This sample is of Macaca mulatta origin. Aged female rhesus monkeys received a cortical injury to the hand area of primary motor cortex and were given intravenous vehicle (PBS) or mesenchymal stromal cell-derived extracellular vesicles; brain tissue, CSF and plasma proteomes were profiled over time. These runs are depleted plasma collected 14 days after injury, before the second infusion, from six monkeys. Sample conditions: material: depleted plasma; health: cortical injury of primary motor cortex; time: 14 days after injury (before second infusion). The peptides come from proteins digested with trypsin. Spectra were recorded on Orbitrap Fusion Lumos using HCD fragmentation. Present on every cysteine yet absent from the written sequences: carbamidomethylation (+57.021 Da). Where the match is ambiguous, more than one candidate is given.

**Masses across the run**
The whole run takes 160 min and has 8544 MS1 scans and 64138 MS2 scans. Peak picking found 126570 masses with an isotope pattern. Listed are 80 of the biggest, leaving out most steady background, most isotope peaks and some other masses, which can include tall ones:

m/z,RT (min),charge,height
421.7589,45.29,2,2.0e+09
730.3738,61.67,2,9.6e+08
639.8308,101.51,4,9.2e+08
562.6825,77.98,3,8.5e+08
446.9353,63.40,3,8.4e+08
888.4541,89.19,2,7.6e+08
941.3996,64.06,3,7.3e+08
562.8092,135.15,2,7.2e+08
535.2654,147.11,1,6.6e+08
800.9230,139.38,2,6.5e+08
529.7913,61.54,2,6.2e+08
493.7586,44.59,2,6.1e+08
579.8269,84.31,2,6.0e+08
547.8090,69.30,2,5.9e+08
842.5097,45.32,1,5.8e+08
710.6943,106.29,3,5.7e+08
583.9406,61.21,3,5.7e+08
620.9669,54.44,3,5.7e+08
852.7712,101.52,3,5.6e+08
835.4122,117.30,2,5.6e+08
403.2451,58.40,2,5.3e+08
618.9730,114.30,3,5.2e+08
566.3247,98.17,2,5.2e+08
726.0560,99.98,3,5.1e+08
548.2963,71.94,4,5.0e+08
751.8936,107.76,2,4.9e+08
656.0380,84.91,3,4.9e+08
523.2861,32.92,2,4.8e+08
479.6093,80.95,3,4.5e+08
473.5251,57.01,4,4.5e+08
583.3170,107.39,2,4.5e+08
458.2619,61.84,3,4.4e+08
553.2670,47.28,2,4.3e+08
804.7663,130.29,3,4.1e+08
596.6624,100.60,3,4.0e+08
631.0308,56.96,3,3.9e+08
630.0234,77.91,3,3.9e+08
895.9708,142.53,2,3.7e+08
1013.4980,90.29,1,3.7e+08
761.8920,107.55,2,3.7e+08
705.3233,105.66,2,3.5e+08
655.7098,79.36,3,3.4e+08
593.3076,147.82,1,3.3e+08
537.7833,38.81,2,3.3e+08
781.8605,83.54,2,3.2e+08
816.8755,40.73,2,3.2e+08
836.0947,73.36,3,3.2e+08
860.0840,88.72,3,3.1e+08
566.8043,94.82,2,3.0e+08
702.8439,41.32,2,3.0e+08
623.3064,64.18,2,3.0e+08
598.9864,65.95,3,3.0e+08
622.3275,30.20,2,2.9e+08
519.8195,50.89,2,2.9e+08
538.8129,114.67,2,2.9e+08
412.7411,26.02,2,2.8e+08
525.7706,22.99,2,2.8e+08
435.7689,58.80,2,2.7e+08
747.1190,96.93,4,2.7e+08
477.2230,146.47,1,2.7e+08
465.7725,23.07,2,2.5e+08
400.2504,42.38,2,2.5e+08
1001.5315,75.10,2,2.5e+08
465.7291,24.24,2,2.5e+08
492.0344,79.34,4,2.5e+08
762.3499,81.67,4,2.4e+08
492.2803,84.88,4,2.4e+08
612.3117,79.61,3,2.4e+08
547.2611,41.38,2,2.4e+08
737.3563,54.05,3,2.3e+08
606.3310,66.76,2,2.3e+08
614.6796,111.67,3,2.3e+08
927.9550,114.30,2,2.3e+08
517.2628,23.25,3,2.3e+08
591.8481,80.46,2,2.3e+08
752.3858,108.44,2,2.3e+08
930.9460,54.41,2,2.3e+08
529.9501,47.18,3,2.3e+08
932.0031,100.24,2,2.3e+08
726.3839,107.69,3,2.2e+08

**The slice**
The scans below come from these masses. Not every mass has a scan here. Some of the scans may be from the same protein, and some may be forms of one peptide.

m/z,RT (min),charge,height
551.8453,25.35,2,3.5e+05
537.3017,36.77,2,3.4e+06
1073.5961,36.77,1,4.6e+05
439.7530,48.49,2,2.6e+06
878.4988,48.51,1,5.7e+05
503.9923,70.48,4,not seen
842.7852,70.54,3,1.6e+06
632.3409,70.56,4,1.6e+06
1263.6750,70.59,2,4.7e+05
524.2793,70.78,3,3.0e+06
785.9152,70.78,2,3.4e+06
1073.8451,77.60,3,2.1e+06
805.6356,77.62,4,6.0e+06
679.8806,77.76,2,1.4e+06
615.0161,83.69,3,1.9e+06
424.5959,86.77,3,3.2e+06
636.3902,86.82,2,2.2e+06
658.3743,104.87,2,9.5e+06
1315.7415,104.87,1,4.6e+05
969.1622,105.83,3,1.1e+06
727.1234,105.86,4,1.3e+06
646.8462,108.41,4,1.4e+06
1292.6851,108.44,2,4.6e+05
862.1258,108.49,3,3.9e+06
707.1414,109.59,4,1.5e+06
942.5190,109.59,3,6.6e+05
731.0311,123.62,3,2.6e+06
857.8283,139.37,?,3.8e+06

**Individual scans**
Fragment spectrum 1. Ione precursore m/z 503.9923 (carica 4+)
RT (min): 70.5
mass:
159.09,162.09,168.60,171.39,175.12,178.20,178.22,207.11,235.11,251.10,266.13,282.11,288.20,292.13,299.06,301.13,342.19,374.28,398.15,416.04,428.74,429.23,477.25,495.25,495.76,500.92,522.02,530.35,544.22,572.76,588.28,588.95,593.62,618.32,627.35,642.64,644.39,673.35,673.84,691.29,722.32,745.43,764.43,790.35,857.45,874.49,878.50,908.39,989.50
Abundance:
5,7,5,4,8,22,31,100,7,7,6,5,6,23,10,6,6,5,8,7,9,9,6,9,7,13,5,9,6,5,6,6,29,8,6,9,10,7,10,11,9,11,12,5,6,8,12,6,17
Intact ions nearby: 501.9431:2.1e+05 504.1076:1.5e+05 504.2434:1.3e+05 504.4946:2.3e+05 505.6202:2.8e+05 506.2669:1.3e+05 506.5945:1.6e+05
Proposed peptide: SFDYHQFVDETNNKIR (confidence 0.99)
Protein: Apolipoprotein B-100 (APOB, F7CEU1)
Marked peaks: 175.12 (y1), 207.11 (a2), 235.11 (b2), 266.13 (int(HQ)), 288.20 (y2), 301.13 (int(YH)), 428.74 (y7-H2O++), 429.23 (y7-NH3++), 495.25 (y8++), 500.92 (y12+++), 530.35 (y4), 544.22 (int(DYHQ)), 593.62 (y14+++), 618.32 (y10++), 627.35 (y5-NH3), 642.64 (y15+++), 644.39 (y5), 673.35 (y11-H2O++), 673.84 (y11-NH3++), 745.43 (y6), 857.45 (y7-NH3), 874.49 (y7), 989.50 (y8)

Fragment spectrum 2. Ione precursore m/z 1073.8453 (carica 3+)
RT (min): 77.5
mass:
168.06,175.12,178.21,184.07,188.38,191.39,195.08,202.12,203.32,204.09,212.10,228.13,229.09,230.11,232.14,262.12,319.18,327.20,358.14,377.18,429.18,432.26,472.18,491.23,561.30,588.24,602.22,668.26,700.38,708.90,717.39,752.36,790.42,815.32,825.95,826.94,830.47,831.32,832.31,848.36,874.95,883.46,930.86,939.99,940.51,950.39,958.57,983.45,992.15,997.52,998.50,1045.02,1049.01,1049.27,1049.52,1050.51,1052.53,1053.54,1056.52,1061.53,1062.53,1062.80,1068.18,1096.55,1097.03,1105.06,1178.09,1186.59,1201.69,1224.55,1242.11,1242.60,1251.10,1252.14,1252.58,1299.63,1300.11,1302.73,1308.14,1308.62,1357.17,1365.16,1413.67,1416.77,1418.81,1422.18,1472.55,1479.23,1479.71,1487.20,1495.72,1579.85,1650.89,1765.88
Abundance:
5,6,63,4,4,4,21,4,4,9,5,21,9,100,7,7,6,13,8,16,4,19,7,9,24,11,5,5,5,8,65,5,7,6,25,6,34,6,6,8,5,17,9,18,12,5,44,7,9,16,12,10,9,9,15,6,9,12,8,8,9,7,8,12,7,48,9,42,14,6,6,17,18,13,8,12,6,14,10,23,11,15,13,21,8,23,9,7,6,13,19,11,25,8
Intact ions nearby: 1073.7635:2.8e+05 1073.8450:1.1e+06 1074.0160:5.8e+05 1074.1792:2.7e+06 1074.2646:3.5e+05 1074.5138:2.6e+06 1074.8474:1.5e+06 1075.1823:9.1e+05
Proposed peptide: TQFNNNEYSQDLDAYNTKDKIGVELSGR (confidence 0.99)
Protein: Apolipoprotein B-100 (APOB, F7CEU1)
Marked peaks: 175.12 (y1), 202.12 (a2), 212.10 (b2-H2O), 229.09 (int(NN)), 230.11 (b2), 232.14 (y2), 262.12 (int(FN)), 319.18 (y3), 358.14 (int(NNE)), 377.18 (b3), 432.26 (y4), 491.23 (b4), 561.30 (y5), 588.24 (b5-NH3), 700.38 (y13-NH3++), 708.90 (y13++), 717.39 (y7), 790.42 (y14++), 825.95 (y15++), 830.47 (y8), 831.32 (b7-NH3), 848.36 (b7), 874.95 (y16-NH3++), 883.46 (y16++), 939.99 (y17++), 958.57 (y9), 997.52 (y18++), 1052.53 (y19-H2O++), 1061.53 (y19++), 1068.18 (parent-NH3+++), 1096.55 (y20-NH3++), 1105.06 (y20++), 1178.09 (y21-NH3++), 1186.59 (y21++), 1201.69 (y11), 1242.11 (y22-H2O++), 1242.60 (y22-NH3++), 1251.10 (y22++), 1299.63 (y23-NH3++), 1302.73 (y12), 1308.14 (y23++), 1365.16 (y24++), 1413.67 (y25-NH3++), 1416.77 (y13), 1422.18 (y25++), 1487.20 (y26-NH3++), 1495.72 (y26++), 1579.85 (y14), 1650.89 (y15), 1765.88 (y16)

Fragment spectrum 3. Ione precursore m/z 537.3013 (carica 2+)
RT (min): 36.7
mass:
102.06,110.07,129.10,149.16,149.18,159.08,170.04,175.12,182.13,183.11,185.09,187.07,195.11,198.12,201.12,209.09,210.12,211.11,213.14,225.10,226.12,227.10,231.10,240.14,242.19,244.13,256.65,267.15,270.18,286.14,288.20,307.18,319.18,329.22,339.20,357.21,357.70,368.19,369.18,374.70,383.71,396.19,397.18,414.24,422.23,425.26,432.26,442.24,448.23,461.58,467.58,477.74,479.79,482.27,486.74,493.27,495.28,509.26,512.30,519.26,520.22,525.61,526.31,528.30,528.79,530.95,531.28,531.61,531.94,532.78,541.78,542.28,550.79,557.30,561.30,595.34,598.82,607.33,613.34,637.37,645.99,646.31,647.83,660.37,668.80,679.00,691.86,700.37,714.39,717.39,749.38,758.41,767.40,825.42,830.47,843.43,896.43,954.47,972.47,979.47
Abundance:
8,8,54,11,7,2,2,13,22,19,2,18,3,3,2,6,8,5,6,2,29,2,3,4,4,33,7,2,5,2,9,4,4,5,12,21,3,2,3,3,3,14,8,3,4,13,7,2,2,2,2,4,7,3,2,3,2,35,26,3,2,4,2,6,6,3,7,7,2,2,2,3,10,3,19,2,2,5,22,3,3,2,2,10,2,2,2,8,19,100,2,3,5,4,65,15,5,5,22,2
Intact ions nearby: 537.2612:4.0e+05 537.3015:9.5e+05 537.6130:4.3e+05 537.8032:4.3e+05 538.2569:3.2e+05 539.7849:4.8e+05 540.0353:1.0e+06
Relative to scan 2, this peptide measures about 2145.93 Da lighter. Recurring here: that scan's y1, y3, y4, y5, y7 and y8.
Proposed peptide: DKIGVELSGR (confidence 0.99)
Protein: Apolipoprotein B-100 (APOB, F7CEU1)
Marked peaks: 102.06 (imm E), 175.12 (y1), 226.12 (b2-H2O), 227.10 (b2-NH3), 244.13 (b2), 270.18 (int(IGV)), 286.14 (int(GVE)), 319.18 (y3), 329.22 (a3), 339.20 (b3-H2O), 357.21 (b3), 414.24 (b4), 432.26 (y4), 479.79 (y9++), 528.30 (parent-H2O++), 528.79 (parent-NH3++), 561.30 (y5), 660.37 (y6), 700.37 (y7-NH3), 717.39 (y7), 830.47 (y8)

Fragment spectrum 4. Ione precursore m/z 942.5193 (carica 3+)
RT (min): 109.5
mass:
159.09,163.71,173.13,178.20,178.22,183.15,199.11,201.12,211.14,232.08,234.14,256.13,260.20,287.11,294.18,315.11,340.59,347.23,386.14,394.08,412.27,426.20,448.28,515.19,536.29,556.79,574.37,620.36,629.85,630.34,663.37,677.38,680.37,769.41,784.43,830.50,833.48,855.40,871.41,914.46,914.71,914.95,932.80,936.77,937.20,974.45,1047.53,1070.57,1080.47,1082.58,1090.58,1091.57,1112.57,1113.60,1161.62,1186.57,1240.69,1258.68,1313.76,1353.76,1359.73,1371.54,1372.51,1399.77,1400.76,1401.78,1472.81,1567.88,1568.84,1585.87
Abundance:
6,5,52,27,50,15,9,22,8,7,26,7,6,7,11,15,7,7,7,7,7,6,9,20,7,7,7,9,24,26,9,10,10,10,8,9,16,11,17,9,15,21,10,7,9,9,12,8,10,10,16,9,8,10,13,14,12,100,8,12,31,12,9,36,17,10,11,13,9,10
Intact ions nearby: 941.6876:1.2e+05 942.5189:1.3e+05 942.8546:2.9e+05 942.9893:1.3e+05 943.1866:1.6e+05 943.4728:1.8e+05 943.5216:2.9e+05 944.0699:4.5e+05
Proposed peptide: SISTSLEHKVSALLTPAEQTGTWKLK (confidence 0.90)
Protein: Apolipoprotein B-100 (APOB, F7CEU1)
Marked peaks: 159.09 (imm W), 173.13 (a2), 201.12 (b2), 260.20 (y2), 574.37 (y4), 629.85 (y11++), 630.34 (y11++ 13C), 677.38 (b13++), 680.37 (y12++), 784.43 (b15++), 833.48 (y7), 1082.58 (b10), 1090.58 (y9), 1161.62 (y10), 1240.69 (y11-H2O), 1258.68 (y11), 1353.76 (b13), 1359.73 (y12), 1472.81 (y13), 1567.88 (b15), 1568.84 (y14-NH3), 1585.87 (y14)

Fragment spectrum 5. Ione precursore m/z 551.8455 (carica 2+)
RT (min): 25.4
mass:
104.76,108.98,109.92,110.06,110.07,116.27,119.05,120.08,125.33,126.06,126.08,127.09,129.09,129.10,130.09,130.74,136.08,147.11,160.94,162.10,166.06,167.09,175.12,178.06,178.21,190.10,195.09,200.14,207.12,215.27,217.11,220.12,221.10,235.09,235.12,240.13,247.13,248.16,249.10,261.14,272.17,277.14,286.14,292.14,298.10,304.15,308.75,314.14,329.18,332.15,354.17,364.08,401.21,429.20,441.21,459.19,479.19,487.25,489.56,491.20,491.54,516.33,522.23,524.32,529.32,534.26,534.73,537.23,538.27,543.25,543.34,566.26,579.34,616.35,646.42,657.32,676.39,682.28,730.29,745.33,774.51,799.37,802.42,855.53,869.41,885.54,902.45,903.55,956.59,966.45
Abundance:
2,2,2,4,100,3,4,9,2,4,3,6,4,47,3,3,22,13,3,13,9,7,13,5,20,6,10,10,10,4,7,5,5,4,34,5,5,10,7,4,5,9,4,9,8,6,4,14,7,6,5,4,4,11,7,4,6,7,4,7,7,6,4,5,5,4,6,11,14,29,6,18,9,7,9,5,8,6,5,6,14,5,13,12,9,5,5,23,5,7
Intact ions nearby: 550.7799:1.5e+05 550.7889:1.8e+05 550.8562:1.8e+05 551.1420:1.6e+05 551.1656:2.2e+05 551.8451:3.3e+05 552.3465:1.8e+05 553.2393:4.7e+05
Proposed peptide: AKEKLTALTK (confidence 0.90)
Protein: Apolipoprotein B-100 (APOB, F7CEU1)
Marked peaks: 129.10 (y1-H2O), 130.09 (y1-NH3), 147.11 (y1), 200.14 (b2), 248.16 (y2), 329.18 (b3), 516.33 (y9++), 646.42 (y6), 774.51 (y7), 855.53 (b8), 885.54 (y8-H2O), 903.55 (y8)

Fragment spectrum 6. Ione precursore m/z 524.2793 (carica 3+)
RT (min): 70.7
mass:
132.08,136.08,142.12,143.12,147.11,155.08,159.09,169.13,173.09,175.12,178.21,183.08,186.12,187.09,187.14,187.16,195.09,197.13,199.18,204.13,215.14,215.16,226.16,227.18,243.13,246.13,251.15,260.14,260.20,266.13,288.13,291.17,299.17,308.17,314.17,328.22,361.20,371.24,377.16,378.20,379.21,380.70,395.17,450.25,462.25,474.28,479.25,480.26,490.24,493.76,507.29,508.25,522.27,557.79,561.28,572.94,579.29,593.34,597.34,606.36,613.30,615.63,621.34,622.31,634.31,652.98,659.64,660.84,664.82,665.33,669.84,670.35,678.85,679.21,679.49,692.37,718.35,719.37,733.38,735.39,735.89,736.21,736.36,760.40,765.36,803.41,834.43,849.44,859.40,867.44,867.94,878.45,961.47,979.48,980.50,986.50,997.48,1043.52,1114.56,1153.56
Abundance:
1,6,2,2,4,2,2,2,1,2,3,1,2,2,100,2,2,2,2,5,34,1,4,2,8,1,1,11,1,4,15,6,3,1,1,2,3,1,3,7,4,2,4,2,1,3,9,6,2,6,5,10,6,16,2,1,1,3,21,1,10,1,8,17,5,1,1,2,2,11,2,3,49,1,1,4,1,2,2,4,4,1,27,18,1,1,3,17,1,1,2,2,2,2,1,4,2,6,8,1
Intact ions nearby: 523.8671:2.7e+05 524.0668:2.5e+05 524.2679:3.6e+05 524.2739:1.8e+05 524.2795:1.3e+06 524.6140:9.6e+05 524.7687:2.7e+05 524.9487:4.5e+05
Proposed peptide: TLLEAGHIAWTSSGK (confidence 0.99)
Protein: Apolipoprotein B-100 (APOB, F7CEU1)
Marked peaks: 147.11 (y1), 159.09 (imm W), 186.12 (y2-H2O), 187.14 (a2), 195.09 (int(GH)), 197.13 (b2-H2O), 199.18 (int(LL-CO)), 204.13 (y2), 215.14 (b2), 227.18 (int(LL)), 243.13 (int(LE)), 251.15 (int(HI)), 260.14 (int(WT-CO)), 266.13 (int(AGH)), 288.13 (int(WT)), 291.17 (y3), 308.17 (int(GHI)), 314.17 (int(LEA)), 328.22 (b3), 378.20 (y4), 379.21 (int(AGHI)), 395.17 (int(EAGH)), 479.25 (y5), 493.76 (y9++), 522.27 (y10++), 557.79 (y11++), 613.30 (y12-H2O++), 622.31 (y12++), 665.33 (y6), 669.84 (y13-H2O++), 670.35 (y13-H2O++ 13C), 678.85 (y13++), 718.35 (y7-H2O), 735.39 (y14++), 735.89 (y14++ 13C), 736.36 (y7), 849.44 (y8), 986.50 (y9), 1043.52 (y10), 1114.56 (y11)
Likely also present: EAPKVVEEQESRVHYTVCIWR (5+, m/z 523.87): 175.12 (y1), 361.20 (y2), 474.28 (y3), 634.31 (y4), 733.38 (y5), 834.43 (y6)

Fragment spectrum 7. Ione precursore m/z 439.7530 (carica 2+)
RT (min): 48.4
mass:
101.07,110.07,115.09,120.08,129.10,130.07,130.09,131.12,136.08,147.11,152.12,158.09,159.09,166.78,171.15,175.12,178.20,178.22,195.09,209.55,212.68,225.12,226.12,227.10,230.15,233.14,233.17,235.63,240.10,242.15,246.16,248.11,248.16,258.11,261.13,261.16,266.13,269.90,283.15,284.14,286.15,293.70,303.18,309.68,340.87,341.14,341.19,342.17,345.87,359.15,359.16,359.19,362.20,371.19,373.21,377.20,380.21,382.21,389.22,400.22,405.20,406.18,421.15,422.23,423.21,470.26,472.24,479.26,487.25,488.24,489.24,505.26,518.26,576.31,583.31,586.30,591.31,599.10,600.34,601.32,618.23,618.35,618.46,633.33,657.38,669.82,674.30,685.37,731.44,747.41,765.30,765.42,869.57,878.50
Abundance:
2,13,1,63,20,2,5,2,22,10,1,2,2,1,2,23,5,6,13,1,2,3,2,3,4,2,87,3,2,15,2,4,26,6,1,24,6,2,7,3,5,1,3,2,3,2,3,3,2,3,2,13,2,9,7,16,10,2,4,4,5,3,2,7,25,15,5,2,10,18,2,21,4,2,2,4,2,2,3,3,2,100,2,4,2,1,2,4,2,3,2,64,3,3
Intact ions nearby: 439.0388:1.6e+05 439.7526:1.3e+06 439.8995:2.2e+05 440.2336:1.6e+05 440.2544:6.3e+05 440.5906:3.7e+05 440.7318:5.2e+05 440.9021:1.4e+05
Proposed peptide: LFLQETK (confidence 0.99)
Protein: Apolipoprotein B-100 (APOB, F7CEU1)
Marked peaks: 101.07 (imm Q), 120.08 (imm F), 129.10 (y1-H2O), 130.09 (y1-NH3), 147.11 (y1), 230.15 (y2-H2O), 233.17 (a2), 240.10 (int(QE-H2O)), 242.15 (int(LQ)), 248.16 (y2), 258.11 (int(QE)), 261.16 (b2), 309.68 (y5++), 359.19 (y3-H2O), 371.19 (int(LQE)), 377.20 (y3), 389.22 (int(FLQ)), 472.24 (int(LQET)), 487.25 (y4-H2O), 488.24 (y4-NH3), 505.26 (y4), 518.26 (int(FLQE)), 600.34 (y5-H2O), 601.32 (y5-NH3), 618.35 (y5), 747.41 (y6-H2O), 765.42 (y6), 878.50 (parent)
Likely also present: GDKVWVYPPEK (3+, m/z 439.90): 373.21 (y3), 400.22 (b4), 470.26 (y4), 586.30 (b5), 633.33 (y5), 685.37 (b6)

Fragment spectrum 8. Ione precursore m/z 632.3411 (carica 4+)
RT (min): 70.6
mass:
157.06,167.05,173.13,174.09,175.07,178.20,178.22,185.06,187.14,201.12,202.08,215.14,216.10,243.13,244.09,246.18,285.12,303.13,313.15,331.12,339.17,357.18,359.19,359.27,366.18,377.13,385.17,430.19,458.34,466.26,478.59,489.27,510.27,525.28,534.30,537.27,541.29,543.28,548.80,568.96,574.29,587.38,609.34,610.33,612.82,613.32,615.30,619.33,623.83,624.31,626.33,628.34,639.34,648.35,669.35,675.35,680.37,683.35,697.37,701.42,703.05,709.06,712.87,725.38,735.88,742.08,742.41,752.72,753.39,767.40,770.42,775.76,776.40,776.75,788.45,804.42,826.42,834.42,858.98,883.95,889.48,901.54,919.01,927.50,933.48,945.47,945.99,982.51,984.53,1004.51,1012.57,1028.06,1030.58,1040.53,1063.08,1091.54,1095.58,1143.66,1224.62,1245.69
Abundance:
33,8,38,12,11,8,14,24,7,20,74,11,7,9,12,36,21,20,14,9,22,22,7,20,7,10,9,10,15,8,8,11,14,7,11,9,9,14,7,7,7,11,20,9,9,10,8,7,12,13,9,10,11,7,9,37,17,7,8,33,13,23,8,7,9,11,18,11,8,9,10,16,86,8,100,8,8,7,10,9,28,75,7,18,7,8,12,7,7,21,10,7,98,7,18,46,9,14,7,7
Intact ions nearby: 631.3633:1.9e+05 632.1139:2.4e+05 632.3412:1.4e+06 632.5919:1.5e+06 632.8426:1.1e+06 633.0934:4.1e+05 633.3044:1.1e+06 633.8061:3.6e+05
Proposed peptide: SNTVASLHTEKNTLELSNEVIVK (confidence 0.99)
Protein: Apolipoprotein B-100 (APOB, F7CEU1)
Marked peaks: 173.13 (int(TV-CO)), 174.09 (a2), 185.06 (b2-NH3), 187.14 (int(TL-CO)), 201.12 (int(TV)), 202.08 (b2), 215.14 (int(TL)), 216.10 (int(NT)), 243.13 (int(LE)), 244.09 (int(NE)), 246.18 (y2), 285.12 (b3-H2O), 303.13 (b3), 331.12 (int(SNE)), 359.19 (int(TEK)), 359.27 (y3), 385.17 (b4-NH3), 430.19 (int(SNEV)), 458.34 (y4), 587.38 (y5), 701.42 (y6), 709.06 (y19+++), 742.08 (y20+++), 742.41 (y20+++ 13C), 775.76 (y21+++), 788.45 (y7), 858.98 (y15++), 901.54 (y8), 927.50 (y16++), 1012.57 (y9-H2O), 1030.58 (y9), 1063.08 (y19++), 1143.66 (y10)
Likely also present: SSSDLTWDNLK (2+, m/z 633.30): 175.07 (b2), 377.13 (b4), 489.27 (y4), 675.35 (y5), 776.40 (y6), 889.48 (y7), 1004.51 (y8), 1091.54 (y9)

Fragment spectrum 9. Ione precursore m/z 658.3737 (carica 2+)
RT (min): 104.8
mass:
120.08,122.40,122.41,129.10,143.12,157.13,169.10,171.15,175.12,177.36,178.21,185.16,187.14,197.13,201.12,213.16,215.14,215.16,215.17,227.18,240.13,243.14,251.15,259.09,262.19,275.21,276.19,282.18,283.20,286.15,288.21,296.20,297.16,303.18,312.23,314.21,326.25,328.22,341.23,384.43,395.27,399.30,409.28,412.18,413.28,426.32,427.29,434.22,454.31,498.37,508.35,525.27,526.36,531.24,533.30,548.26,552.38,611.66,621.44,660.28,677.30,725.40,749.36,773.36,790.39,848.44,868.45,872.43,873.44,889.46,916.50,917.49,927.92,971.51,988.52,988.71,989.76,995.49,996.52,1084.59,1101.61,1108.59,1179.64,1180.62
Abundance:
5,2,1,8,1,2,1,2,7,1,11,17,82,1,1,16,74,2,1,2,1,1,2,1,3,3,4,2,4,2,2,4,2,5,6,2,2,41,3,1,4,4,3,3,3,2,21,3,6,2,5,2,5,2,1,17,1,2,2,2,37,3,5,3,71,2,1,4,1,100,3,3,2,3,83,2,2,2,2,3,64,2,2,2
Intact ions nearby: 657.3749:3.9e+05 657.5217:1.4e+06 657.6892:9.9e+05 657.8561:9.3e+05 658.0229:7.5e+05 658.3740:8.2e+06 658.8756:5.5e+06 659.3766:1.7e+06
Proposed peptide: TIIVVLENMQR (confidence 0.99)
Protein: Apolipoprotein B-100 (APOB, F7CEU1)
Marked peaks: 175.12 (y1), 185.16 (int(IV-CO)), 187.14 (a2), 197.13 (b2-H2O), 213.16 (int(IV)), 215.14 (b2), 227.18 (int(II)), 243.14 (int(LE)), 286.15 (y2-NH3), 303.18 (y2), 312.23 (int(IVV)), 326.25 (int(IIV)), 328.22 (b3), 399.30 (a4), 409.28 (b4-H2O), 427.29 (b4), 434.22 (y3), 498.37 (a5), 508.35 (b5-H2O), 526.36 (b5), 531.24 (y4-NH3), 548.26 (y4), 621.44 (b6-H2O), 660.28 (y5-NH3), 677.30 (y5), 773.36 (y6-NH3), 790.39 (y6), 872.43 (y7-NH3), 889.46 (y7), 971.51 (y8-NH3), 988.52 (y8), 1101.61 (y9)

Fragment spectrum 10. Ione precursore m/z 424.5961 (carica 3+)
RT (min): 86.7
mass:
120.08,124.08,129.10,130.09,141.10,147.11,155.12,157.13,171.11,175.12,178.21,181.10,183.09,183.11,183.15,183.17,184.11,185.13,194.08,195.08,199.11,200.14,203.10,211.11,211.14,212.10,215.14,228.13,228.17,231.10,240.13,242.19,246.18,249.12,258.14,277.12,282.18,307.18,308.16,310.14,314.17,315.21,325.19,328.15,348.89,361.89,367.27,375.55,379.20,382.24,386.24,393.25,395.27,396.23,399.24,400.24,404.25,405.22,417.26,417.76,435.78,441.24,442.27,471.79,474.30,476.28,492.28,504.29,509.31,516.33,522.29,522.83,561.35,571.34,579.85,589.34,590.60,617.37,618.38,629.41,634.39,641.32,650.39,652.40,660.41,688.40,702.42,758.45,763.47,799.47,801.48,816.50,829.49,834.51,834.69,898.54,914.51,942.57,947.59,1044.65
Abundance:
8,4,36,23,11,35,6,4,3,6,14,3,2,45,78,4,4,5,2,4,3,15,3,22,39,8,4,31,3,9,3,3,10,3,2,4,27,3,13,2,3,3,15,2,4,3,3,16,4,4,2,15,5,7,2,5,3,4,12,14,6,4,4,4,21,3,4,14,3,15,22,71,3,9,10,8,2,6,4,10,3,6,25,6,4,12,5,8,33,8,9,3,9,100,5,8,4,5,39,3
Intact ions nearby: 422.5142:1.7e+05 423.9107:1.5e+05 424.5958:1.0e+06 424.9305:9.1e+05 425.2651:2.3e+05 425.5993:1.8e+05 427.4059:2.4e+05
Proposed peptide: INPLALKEFVK (confidence 0.99)
Protein: Apolipoprotein B-100 (APOB, F7CEU1)
Marked peaks: 120.08 (imm F), 129.10 (y1-H2O), 130.09 (y1-NH3), 147.11 (y1), 157.13 (int(LA-CO)), 183.15 (int(PL-CO)), 184.11 (int(NP-CO)), 185.13 (int(LA)), 200.14 (a2), 211.11 (b2-NH3), 211.14 (int(PL)), 212.10 (int(NP)), 228.13 (b2), 228.17 (y2-H2O), 240.13 (int(KE-H2O)), 242.19 (int(LK)), 246.18 (y2), 249.12 (int(EF-CO)), 258.14 (int(KE)), 277.12 (int(EF)), 282.18 (int(PLA)), 307.18 (b3-H2O), 308.16 (b3-NH3), 325.19 (b3), 348.89 (y9+++), 382.24 (y6++), 393.25 (y3), 395.27 (int(PLAL)), 396.23 (int(NPLA)), 405.22 (int(KEF)), 417.76 (y7++), 442.27 (int(ALKE)), 474.30 (y8++), 492.28 (b5-NH3), 504.29 (y4-H2O), 509.31 (b5), 522.29 (y4), 522.83 (y9++), 571.34 (y10-NH3++), 579.85 (y10++), 650.39 (y5), 652.40 (int(PLALKE)), 763.47 (y6), 816.50 (y7-H2O), 834.51 (y7), 947.59 (y8), 1044.65 (y9)

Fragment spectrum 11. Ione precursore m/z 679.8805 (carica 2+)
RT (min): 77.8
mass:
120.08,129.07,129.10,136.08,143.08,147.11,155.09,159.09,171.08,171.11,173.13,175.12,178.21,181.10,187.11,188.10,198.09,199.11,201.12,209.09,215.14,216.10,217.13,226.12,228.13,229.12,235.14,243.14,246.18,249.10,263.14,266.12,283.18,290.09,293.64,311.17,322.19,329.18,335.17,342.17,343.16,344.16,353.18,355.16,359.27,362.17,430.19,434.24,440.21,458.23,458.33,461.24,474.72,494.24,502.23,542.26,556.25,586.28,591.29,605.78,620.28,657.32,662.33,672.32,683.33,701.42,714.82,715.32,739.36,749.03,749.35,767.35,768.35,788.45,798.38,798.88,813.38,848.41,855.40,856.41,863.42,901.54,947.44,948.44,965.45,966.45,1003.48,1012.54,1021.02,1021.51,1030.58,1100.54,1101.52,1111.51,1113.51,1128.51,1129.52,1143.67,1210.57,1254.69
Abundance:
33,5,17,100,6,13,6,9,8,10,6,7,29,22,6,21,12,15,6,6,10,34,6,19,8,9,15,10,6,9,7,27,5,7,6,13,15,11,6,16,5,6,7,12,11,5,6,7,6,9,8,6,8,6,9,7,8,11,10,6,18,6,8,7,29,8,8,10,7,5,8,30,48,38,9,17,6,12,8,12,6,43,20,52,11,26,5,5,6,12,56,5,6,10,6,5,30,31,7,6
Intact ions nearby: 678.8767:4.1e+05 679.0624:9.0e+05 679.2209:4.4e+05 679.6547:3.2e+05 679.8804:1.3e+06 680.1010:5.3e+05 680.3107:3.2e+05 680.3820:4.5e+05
Against scan 8, this peptide measures about 1167.59 Da lighter. The peaks in common include scan 8's y2, y3, y4, y6, y7, y8, y9 and y10.
Proposed peptide: NTLELSNEVIVK (confidence 0.99)
Protein: Apolipoprotein B-100 (APOB, F7CEU1)
Marked peaks: 129.10 (y1-H2O), 147.11 (y1), 188.10 (a2), 198.09 (b2-H2O), 216.10 (b2), 246.18 (y2), 311.17 (b3-H2O), 329.18 (b3), 343.16 (int(NEV)), 359.27 (y3), 430.19 (int(SNEV)), 440.21 (b4-H2O), 458.23 (b4), 458.33 (y4), 701.42 (y6), 788.45 (y7), 901.54 (y8), 1030.58 (y9), 1143.67 (y10)

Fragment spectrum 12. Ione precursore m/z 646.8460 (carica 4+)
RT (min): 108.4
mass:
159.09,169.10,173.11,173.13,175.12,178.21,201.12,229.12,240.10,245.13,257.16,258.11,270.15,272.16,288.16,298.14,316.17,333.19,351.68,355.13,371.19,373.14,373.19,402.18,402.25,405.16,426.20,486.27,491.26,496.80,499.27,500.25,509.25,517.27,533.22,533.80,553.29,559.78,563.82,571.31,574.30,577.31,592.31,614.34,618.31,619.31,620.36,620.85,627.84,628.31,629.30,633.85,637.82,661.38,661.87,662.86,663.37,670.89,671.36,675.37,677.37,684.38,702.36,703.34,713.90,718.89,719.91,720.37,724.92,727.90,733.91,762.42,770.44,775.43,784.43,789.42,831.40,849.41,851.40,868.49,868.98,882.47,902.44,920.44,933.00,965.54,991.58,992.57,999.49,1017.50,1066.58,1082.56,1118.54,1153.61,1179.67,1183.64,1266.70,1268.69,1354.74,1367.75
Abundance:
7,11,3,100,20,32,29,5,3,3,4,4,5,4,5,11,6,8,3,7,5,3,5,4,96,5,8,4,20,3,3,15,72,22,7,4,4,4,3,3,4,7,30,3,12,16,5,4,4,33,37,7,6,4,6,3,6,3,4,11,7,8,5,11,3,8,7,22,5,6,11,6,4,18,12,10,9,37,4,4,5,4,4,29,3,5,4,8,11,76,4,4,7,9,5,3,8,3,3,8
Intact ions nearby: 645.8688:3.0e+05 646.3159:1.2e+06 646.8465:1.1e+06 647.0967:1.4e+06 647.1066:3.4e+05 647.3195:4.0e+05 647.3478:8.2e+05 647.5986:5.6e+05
Compared with scan 4, the neutral mass is about 241.18 Da lighter. Shared peaks include that scan's b2, b10, b13++ and b15++. Moved by the same mass: scan 4's y4 to 333.19 (y2 here), y7 to 592.31 (y5 here), y9 to 849.41 (y7 here), y10 to 920.44 (y8 here), y11 to 1017.50 (y9 here).
Proposed peptide: SISTSLEHKVSALLTPAEQTGTWK (confidence 0.98)
Protein: Apolipoprotein B-100 (APOB, F7CEU1)
Marked peaks: 159.09 (imm W), 169.10 (int(PA)), 173.13 (a2), 201.12 (b2), 240.10 (int(EQ-H2O)), 258.11 (int(EQ)), 270.15 (b3-H2O), 272.16 (int(SAL)), 288.16 (b3), 298.14 (int(PAE)), 316.17 (y2-NH3), 333.19 (y2), 351.68 (y6-H2O++), 371.19 (b4-H2O), 426.20 (int(PAEQ)), 491.26 (y4), 500.25 (y9-H2O++), 509.25 (y9++), 559.78 (y10++), 571.31 (b6-H2O), 574.30 (y5-H2O), 577.31 (y16+++), 592.31 (y5), 677.37 (b13++), 702.36 (y6-H2O), 703.34 (y6-NH3), 720.37 (y6), 733.91 (b14++), 775.43 (b15-H2O++), 784.43 (b15++), 831.40 (y7-H2O), 849.41 (y7), 868.49 (b17++), 902.44 (y8-H2O), 920.44 (y8), 933.00 (b18++), 999.49 (y9-H2O), 1017.50 (y9), 1082.56 (b10), 1118.54 (y10)

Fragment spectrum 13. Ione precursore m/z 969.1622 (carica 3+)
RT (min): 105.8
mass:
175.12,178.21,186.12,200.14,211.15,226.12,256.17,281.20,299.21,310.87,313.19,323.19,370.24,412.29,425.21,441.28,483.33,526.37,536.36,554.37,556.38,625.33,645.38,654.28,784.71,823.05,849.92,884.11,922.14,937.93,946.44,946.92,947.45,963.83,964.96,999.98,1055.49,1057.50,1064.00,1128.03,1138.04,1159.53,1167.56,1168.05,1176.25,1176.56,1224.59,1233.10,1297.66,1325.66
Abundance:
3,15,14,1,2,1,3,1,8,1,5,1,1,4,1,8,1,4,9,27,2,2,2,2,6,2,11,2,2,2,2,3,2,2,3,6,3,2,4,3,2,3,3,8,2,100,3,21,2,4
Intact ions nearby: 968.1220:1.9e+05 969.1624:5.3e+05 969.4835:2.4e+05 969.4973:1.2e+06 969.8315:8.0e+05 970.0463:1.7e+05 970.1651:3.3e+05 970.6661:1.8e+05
Proposed peptide: AALGKLPQQANDYLNSFNWERQVSR (confidence 0.90)
Protein: Apolipoprotein B-100 (APOB, F7CEU1)
Marked peaks: 175.12 (y1), 186.12 (int(GK)), 211.15 (int(LP)), 226.12 (int(PQ)), 256.17 (b3), 299.21 (int(LGK)), 313.19 (b4), 323.19 (y5++), 370.24 (int(ALGK)), 412.29 (int(LGKL)), 425.21 (int(PQQA)), 441.28 (b5), 526.37 (a6), 536.36 (b6-H2O), 554.37 (b6), 645.38 (y5), 654.28 (int(PQQAND)), 849.92 (y13++), 884.11 (y22+++), 999.98 (y16++), 1055.49 (y17-NH3++), 1064.00 (y17++), 1128.03 (y18++), 1167.56 (y19-H2O++), 1168.05 (y19-NH3++), 1176.56 (y19++), 1224.59 (y20-NH3++), 1233.10 (y20++), 1325.66 (y22++)

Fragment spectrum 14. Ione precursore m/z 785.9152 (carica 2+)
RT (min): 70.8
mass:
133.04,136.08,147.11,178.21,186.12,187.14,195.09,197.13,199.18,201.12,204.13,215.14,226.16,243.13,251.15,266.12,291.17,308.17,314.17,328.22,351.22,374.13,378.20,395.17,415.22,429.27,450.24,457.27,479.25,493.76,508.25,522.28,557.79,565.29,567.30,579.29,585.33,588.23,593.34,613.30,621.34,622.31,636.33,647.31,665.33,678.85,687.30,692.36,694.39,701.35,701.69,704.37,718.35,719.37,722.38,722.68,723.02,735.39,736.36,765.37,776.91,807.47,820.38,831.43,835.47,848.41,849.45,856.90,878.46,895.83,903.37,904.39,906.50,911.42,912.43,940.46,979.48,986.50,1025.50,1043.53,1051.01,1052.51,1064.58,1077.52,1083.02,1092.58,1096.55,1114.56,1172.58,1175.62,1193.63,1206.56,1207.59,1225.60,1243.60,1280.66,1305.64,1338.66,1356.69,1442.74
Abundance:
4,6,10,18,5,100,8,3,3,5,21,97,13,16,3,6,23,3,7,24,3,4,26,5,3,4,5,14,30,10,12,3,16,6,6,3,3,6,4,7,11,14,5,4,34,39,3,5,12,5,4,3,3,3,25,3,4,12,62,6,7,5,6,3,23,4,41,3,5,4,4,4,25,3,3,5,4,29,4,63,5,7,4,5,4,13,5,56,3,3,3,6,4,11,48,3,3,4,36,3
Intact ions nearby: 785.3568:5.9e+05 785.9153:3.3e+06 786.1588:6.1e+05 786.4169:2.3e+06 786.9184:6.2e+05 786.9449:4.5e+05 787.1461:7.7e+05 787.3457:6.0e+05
Same neutral mass as scan 6, in a different charge state and at about the same time. Shared peaks include that scan's y9, y9++, y10, y11, y11++, y12++, y13++ and y14++.
Proposed peptide: TLLEAGHIAWTSSGK (confidence 0.99)
Protein: Apolipoprotein B-100 (APOB, F7CEU1)
Marked peaks: 147.11 (y1), 186.12 (y2-H2O), 187.14 (a2), 195.09 (int(GH)), 197.13 (b2-H2O), 204.13 (y2), 215.14 (b2), 243.13 (int(LE)), 251.15 (int(HI)), 266.12 (int(AGH)), 291.17 (y3), 308.17 (int(GHI)), 314.17 (int(LEA)), 328.22 (b3), 378.20 (y4), 395.17 (int(EAGH)), 429.27 (a4), 457.27 (b4), 479.25 (y5), 493.76 (y9++), 557.79 (y11++), 585.33 (b6), 613.30 (y12-H2O++), 622.31 (y12++), 647.31 (y6-H2O), 665.33 (y6), 678.85 (y13++), 694.39 (a7), 704.37 (b7-H2O), 718.35 (y7-H2O), 722.38 (b7), 735.39 (y14++), 736.36 (y7), 776.91 (parent-H2O++), 807.47 (a8), 831.43 (y8-H2O), 835.47 (b8), 849.45 (y8), 906.50 (b9), 986.50 (y9), 1043.53 (y10), 1092.58 (b10), 1096.55 (y11-H2O), 1114.56 (y11), 1175.62 (b11-H2O), 1193.63 (b11), 1225.60 (y12-H2O), 1243.60 (y12), 1280.66 (b12), 1356.69 (y13)

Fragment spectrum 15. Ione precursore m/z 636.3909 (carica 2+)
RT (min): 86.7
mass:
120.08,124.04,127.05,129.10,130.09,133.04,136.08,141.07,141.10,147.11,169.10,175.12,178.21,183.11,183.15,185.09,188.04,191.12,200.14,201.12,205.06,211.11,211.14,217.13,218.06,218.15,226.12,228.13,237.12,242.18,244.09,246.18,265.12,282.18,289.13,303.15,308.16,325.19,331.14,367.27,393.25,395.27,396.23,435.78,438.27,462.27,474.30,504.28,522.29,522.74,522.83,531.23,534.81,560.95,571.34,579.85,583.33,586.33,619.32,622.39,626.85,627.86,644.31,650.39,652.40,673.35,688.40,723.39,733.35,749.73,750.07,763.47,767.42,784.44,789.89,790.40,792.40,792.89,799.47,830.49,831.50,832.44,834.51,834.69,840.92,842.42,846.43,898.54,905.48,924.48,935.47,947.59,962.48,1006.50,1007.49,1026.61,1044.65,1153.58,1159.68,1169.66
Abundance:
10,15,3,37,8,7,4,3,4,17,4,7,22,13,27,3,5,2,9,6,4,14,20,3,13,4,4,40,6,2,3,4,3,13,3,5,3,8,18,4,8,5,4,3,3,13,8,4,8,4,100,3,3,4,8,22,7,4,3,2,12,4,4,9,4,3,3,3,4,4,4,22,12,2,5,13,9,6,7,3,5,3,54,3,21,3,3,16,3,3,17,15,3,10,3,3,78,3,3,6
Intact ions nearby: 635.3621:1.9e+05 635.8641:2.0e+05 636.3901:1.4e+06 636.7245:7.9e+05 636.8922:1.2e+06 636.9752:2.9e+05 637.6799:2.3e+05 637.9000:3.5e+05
The same neutral mass as scan 10, at another charge and at about the same time. The peaks in common include scan 10's y5, y6, y7, y8, y8++, y9, y9++ and y10++.
Proposed peptide: INPLALKEFVK (confidence 0.99)
Protein: Apolipoprotein B-100 (APOB, F7CEU1)
Marked peaks: 120.08 (imm F), 129.10 (y1-H2O), 130.09 (y1-NH3), 147.11 (y1), 183.15 (int(PL-CO)), 200.14 (a2), 211.11 (b2-NH3), 211.14 (int(PL)), 228.13 (b2), 242.18 (int(LK)), 246.18 (y2), 282.18 (int(PLA)), 308.16 (b3-NH3), 325.19 (b3), 393.25 (y3), 395.27 (int(PLAL)), 396.23 (int(NPLA)), 438.27 (b4), 474.30 (y8++), 504.28 (y4-H2O), 522.29 (y4), 522.83 (y9++), 571.34 (y10-NH3++), 579.85 (y10++), 622.39 (b6), 650.39 (y5), 652.40 (int(PLALKE)), 763.47 (y6), 834.51 (y7), 947.59 (y8), 1026.61 (b9), 1044.65 (y9)

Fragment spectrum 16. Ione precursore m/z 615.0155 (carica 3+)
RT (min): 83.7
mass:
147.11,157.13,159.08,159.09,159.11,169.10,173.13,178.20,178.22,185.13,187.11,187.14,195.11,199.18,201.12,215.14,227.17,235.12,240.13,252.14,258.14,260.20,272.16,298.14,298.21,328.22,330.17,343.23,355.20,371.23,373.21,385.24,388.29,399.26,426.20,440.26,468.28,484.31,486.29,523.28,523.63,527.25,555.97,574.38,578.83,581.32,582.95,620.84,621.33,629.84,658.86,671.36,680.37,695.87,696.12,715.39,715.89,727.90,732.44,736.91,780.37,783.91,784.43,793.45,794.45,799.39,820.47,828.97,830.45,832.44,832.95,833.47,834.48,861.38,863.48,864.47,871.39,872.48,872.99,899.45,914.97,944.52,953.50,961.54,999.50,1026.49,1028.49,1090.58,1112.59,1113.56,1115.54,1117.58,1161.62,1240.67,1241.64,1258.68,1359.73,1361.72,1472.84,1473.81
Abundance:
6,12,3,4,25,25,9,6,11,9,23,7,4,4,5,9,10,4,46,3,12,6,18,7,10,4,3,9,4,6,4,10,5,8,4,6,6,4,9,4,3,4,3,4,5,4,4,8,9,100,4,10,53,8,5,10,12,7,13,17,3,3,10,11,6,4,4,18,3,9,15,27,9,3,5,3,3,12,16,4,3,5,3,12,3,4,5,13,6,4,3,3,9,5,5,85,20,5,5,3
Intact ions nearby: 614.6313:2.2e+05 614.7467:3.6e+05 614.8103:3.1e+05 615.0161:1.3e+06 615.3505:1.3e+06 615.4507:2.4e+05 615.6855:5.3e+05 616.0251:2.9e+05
Compared with scan 4, this peptide measures about 982.51 Da lighter. Recurring here: that scan's y2, y4, y9, y10, y11, y11++, y12 and y12++.
Proposed peptide: VSALLTPAEQTGTWKLK (confidence 0.99)
Protein: Apolipoprotein B-100 (APOB, F7CEU1)
Marked peaks: 147.11 (y1), 157.13 (int(AL-CO)), 159.08 (int(SA)), 159.09 (imm W), 159.11 (a2), 169.10 (b2-H2O), 185.13 (int(AL)), 187.11 (b2), 187.14 (int(LT-CO)), 199.18 (int(LL-CO)), 215.14 (int(LT)), 227.17 (int(LL)), 240.13 (b3-H2O), 258.14 (b3), 260.20 (y2), 272.16 (int(SAL)), 298.14 (int(PAE)), 298.21 (int(ALL)), 328.22 (int(LLT)), 343.23 (a4), 371.23 (b4), 385.24 (int(SALL)), 388.29 (y3), 399.26 (int(ALLT)), 426.20 (int(PAEQ)), 484.31 (b5), 527.25 (int(PAEQT)), 574.38 (y4), 581.32 (y10++), 620.84 (y11-H2O++), 621.33 (y11-NH3++), 629.84 (y11++), 671.36 (y12-H2O++), 680.37 (y12++), 727.90 (y13-H2O++), 732.44 (y6), 736.91 (y13++), 783.91 (b15-NH3++), 793.45 (y14++), 820.47 (y15-NH3++), 828.97 (y15++), 863.48 (y16-H2O++), 872.48 (y16++), 872.99 (y16++ 13C), 944.52 (y8-NH3), 961.54 (y8), 1090.58 (y9), 1161.62 (y10), 1240.67 (y11-H2O), 1241.64 (y11-NH3), 1258.68 (y11), 1359.73 (y12)

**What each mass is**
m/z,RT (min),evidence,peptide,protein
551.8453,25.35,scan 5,AKEKLTALTK,APOB
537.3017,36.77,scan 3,DKIGVELSGR,APOB
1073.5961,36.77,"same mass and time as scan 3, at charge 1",DKIGVELSGR,APOB
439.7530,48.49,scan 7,LFLQETK,APOB
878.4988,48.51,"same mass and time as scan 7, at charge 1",LFLQETK,APOB
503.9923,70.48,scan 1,SFDYHQFVDETNNKIR,APOB
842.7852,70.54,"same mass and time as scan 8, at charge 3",SNTVASLHTEKNTLELSNEVIVK,APOB
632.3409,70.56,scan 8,SNTVASLHTEKNTLELSNEVIVK,APOB
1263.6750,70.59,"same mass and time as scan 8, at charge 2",SNTVASLHTEKNTLELSNEVIVK,APOB
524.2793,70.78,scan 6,TLLEAGHIAWTSSGK,APOB
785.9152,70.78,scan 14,TLLEAGHIAWTSSGK,APOB
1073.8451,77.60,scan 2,TQFNNNEYSQDLDAYNTKDKIGVELSGR,APOB
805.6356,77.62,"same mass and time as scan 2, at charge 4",TQFNNNEYSQDLDAYNTKDKIGVELSGR,APOB
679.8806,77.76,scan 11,NTLELSNEVIVK,APOB
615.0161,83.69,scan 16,VSALLTPAEQTGTWKLK,APOB
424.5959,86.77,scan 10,INPLALKEFVK,APOB
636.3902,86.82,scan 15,INPLALKEFVK,APOB
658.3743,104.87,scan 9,TIIVVLENMQR,APOB
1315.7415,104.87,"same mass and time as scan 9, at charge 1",TIIVVLENMQR,APOB
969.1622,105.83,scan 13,AALGKLPQQANDYLNSFNWERQVSR,APOB
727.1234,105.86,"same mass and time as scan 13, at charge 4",AALGKLPQQANDYLNSFNWERQVSR,APOB
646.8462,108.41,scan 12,SISTSLEHKVSALLTPAEQTGTWK,APOB
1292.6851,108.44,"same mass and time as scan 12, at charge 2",SISTSLEHKVSALLTPAEQTGTWK,APOB
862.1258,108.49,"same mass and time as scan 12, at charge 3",SISTSLEHKVSALLTPAEQTGTWK,APOB
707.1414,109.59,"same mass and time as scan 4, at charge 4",SISTSLEHKVSALLTPAEQTGTWKLK,APOB
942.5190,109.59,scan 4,SISTSLEHKVSALLTPAEQTGTWKLK,APOB
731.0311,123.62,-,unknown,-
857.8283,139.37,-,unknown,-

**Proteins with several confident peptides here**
- Scans 1, 2, 3, 4, 5, 6, 7, 8, 9, 10, 11, 12, 13, 14, 15 and 16: 14 peptides of Apolipoprotein B-100 (APOB, F7CEU1). These scans cover residues 1955-2008, 2083-2093, 2109-2143, 2425-2440, 2464-2470, 2815-2825, 2850-2872 and 2908-2922 of its 4555 residues.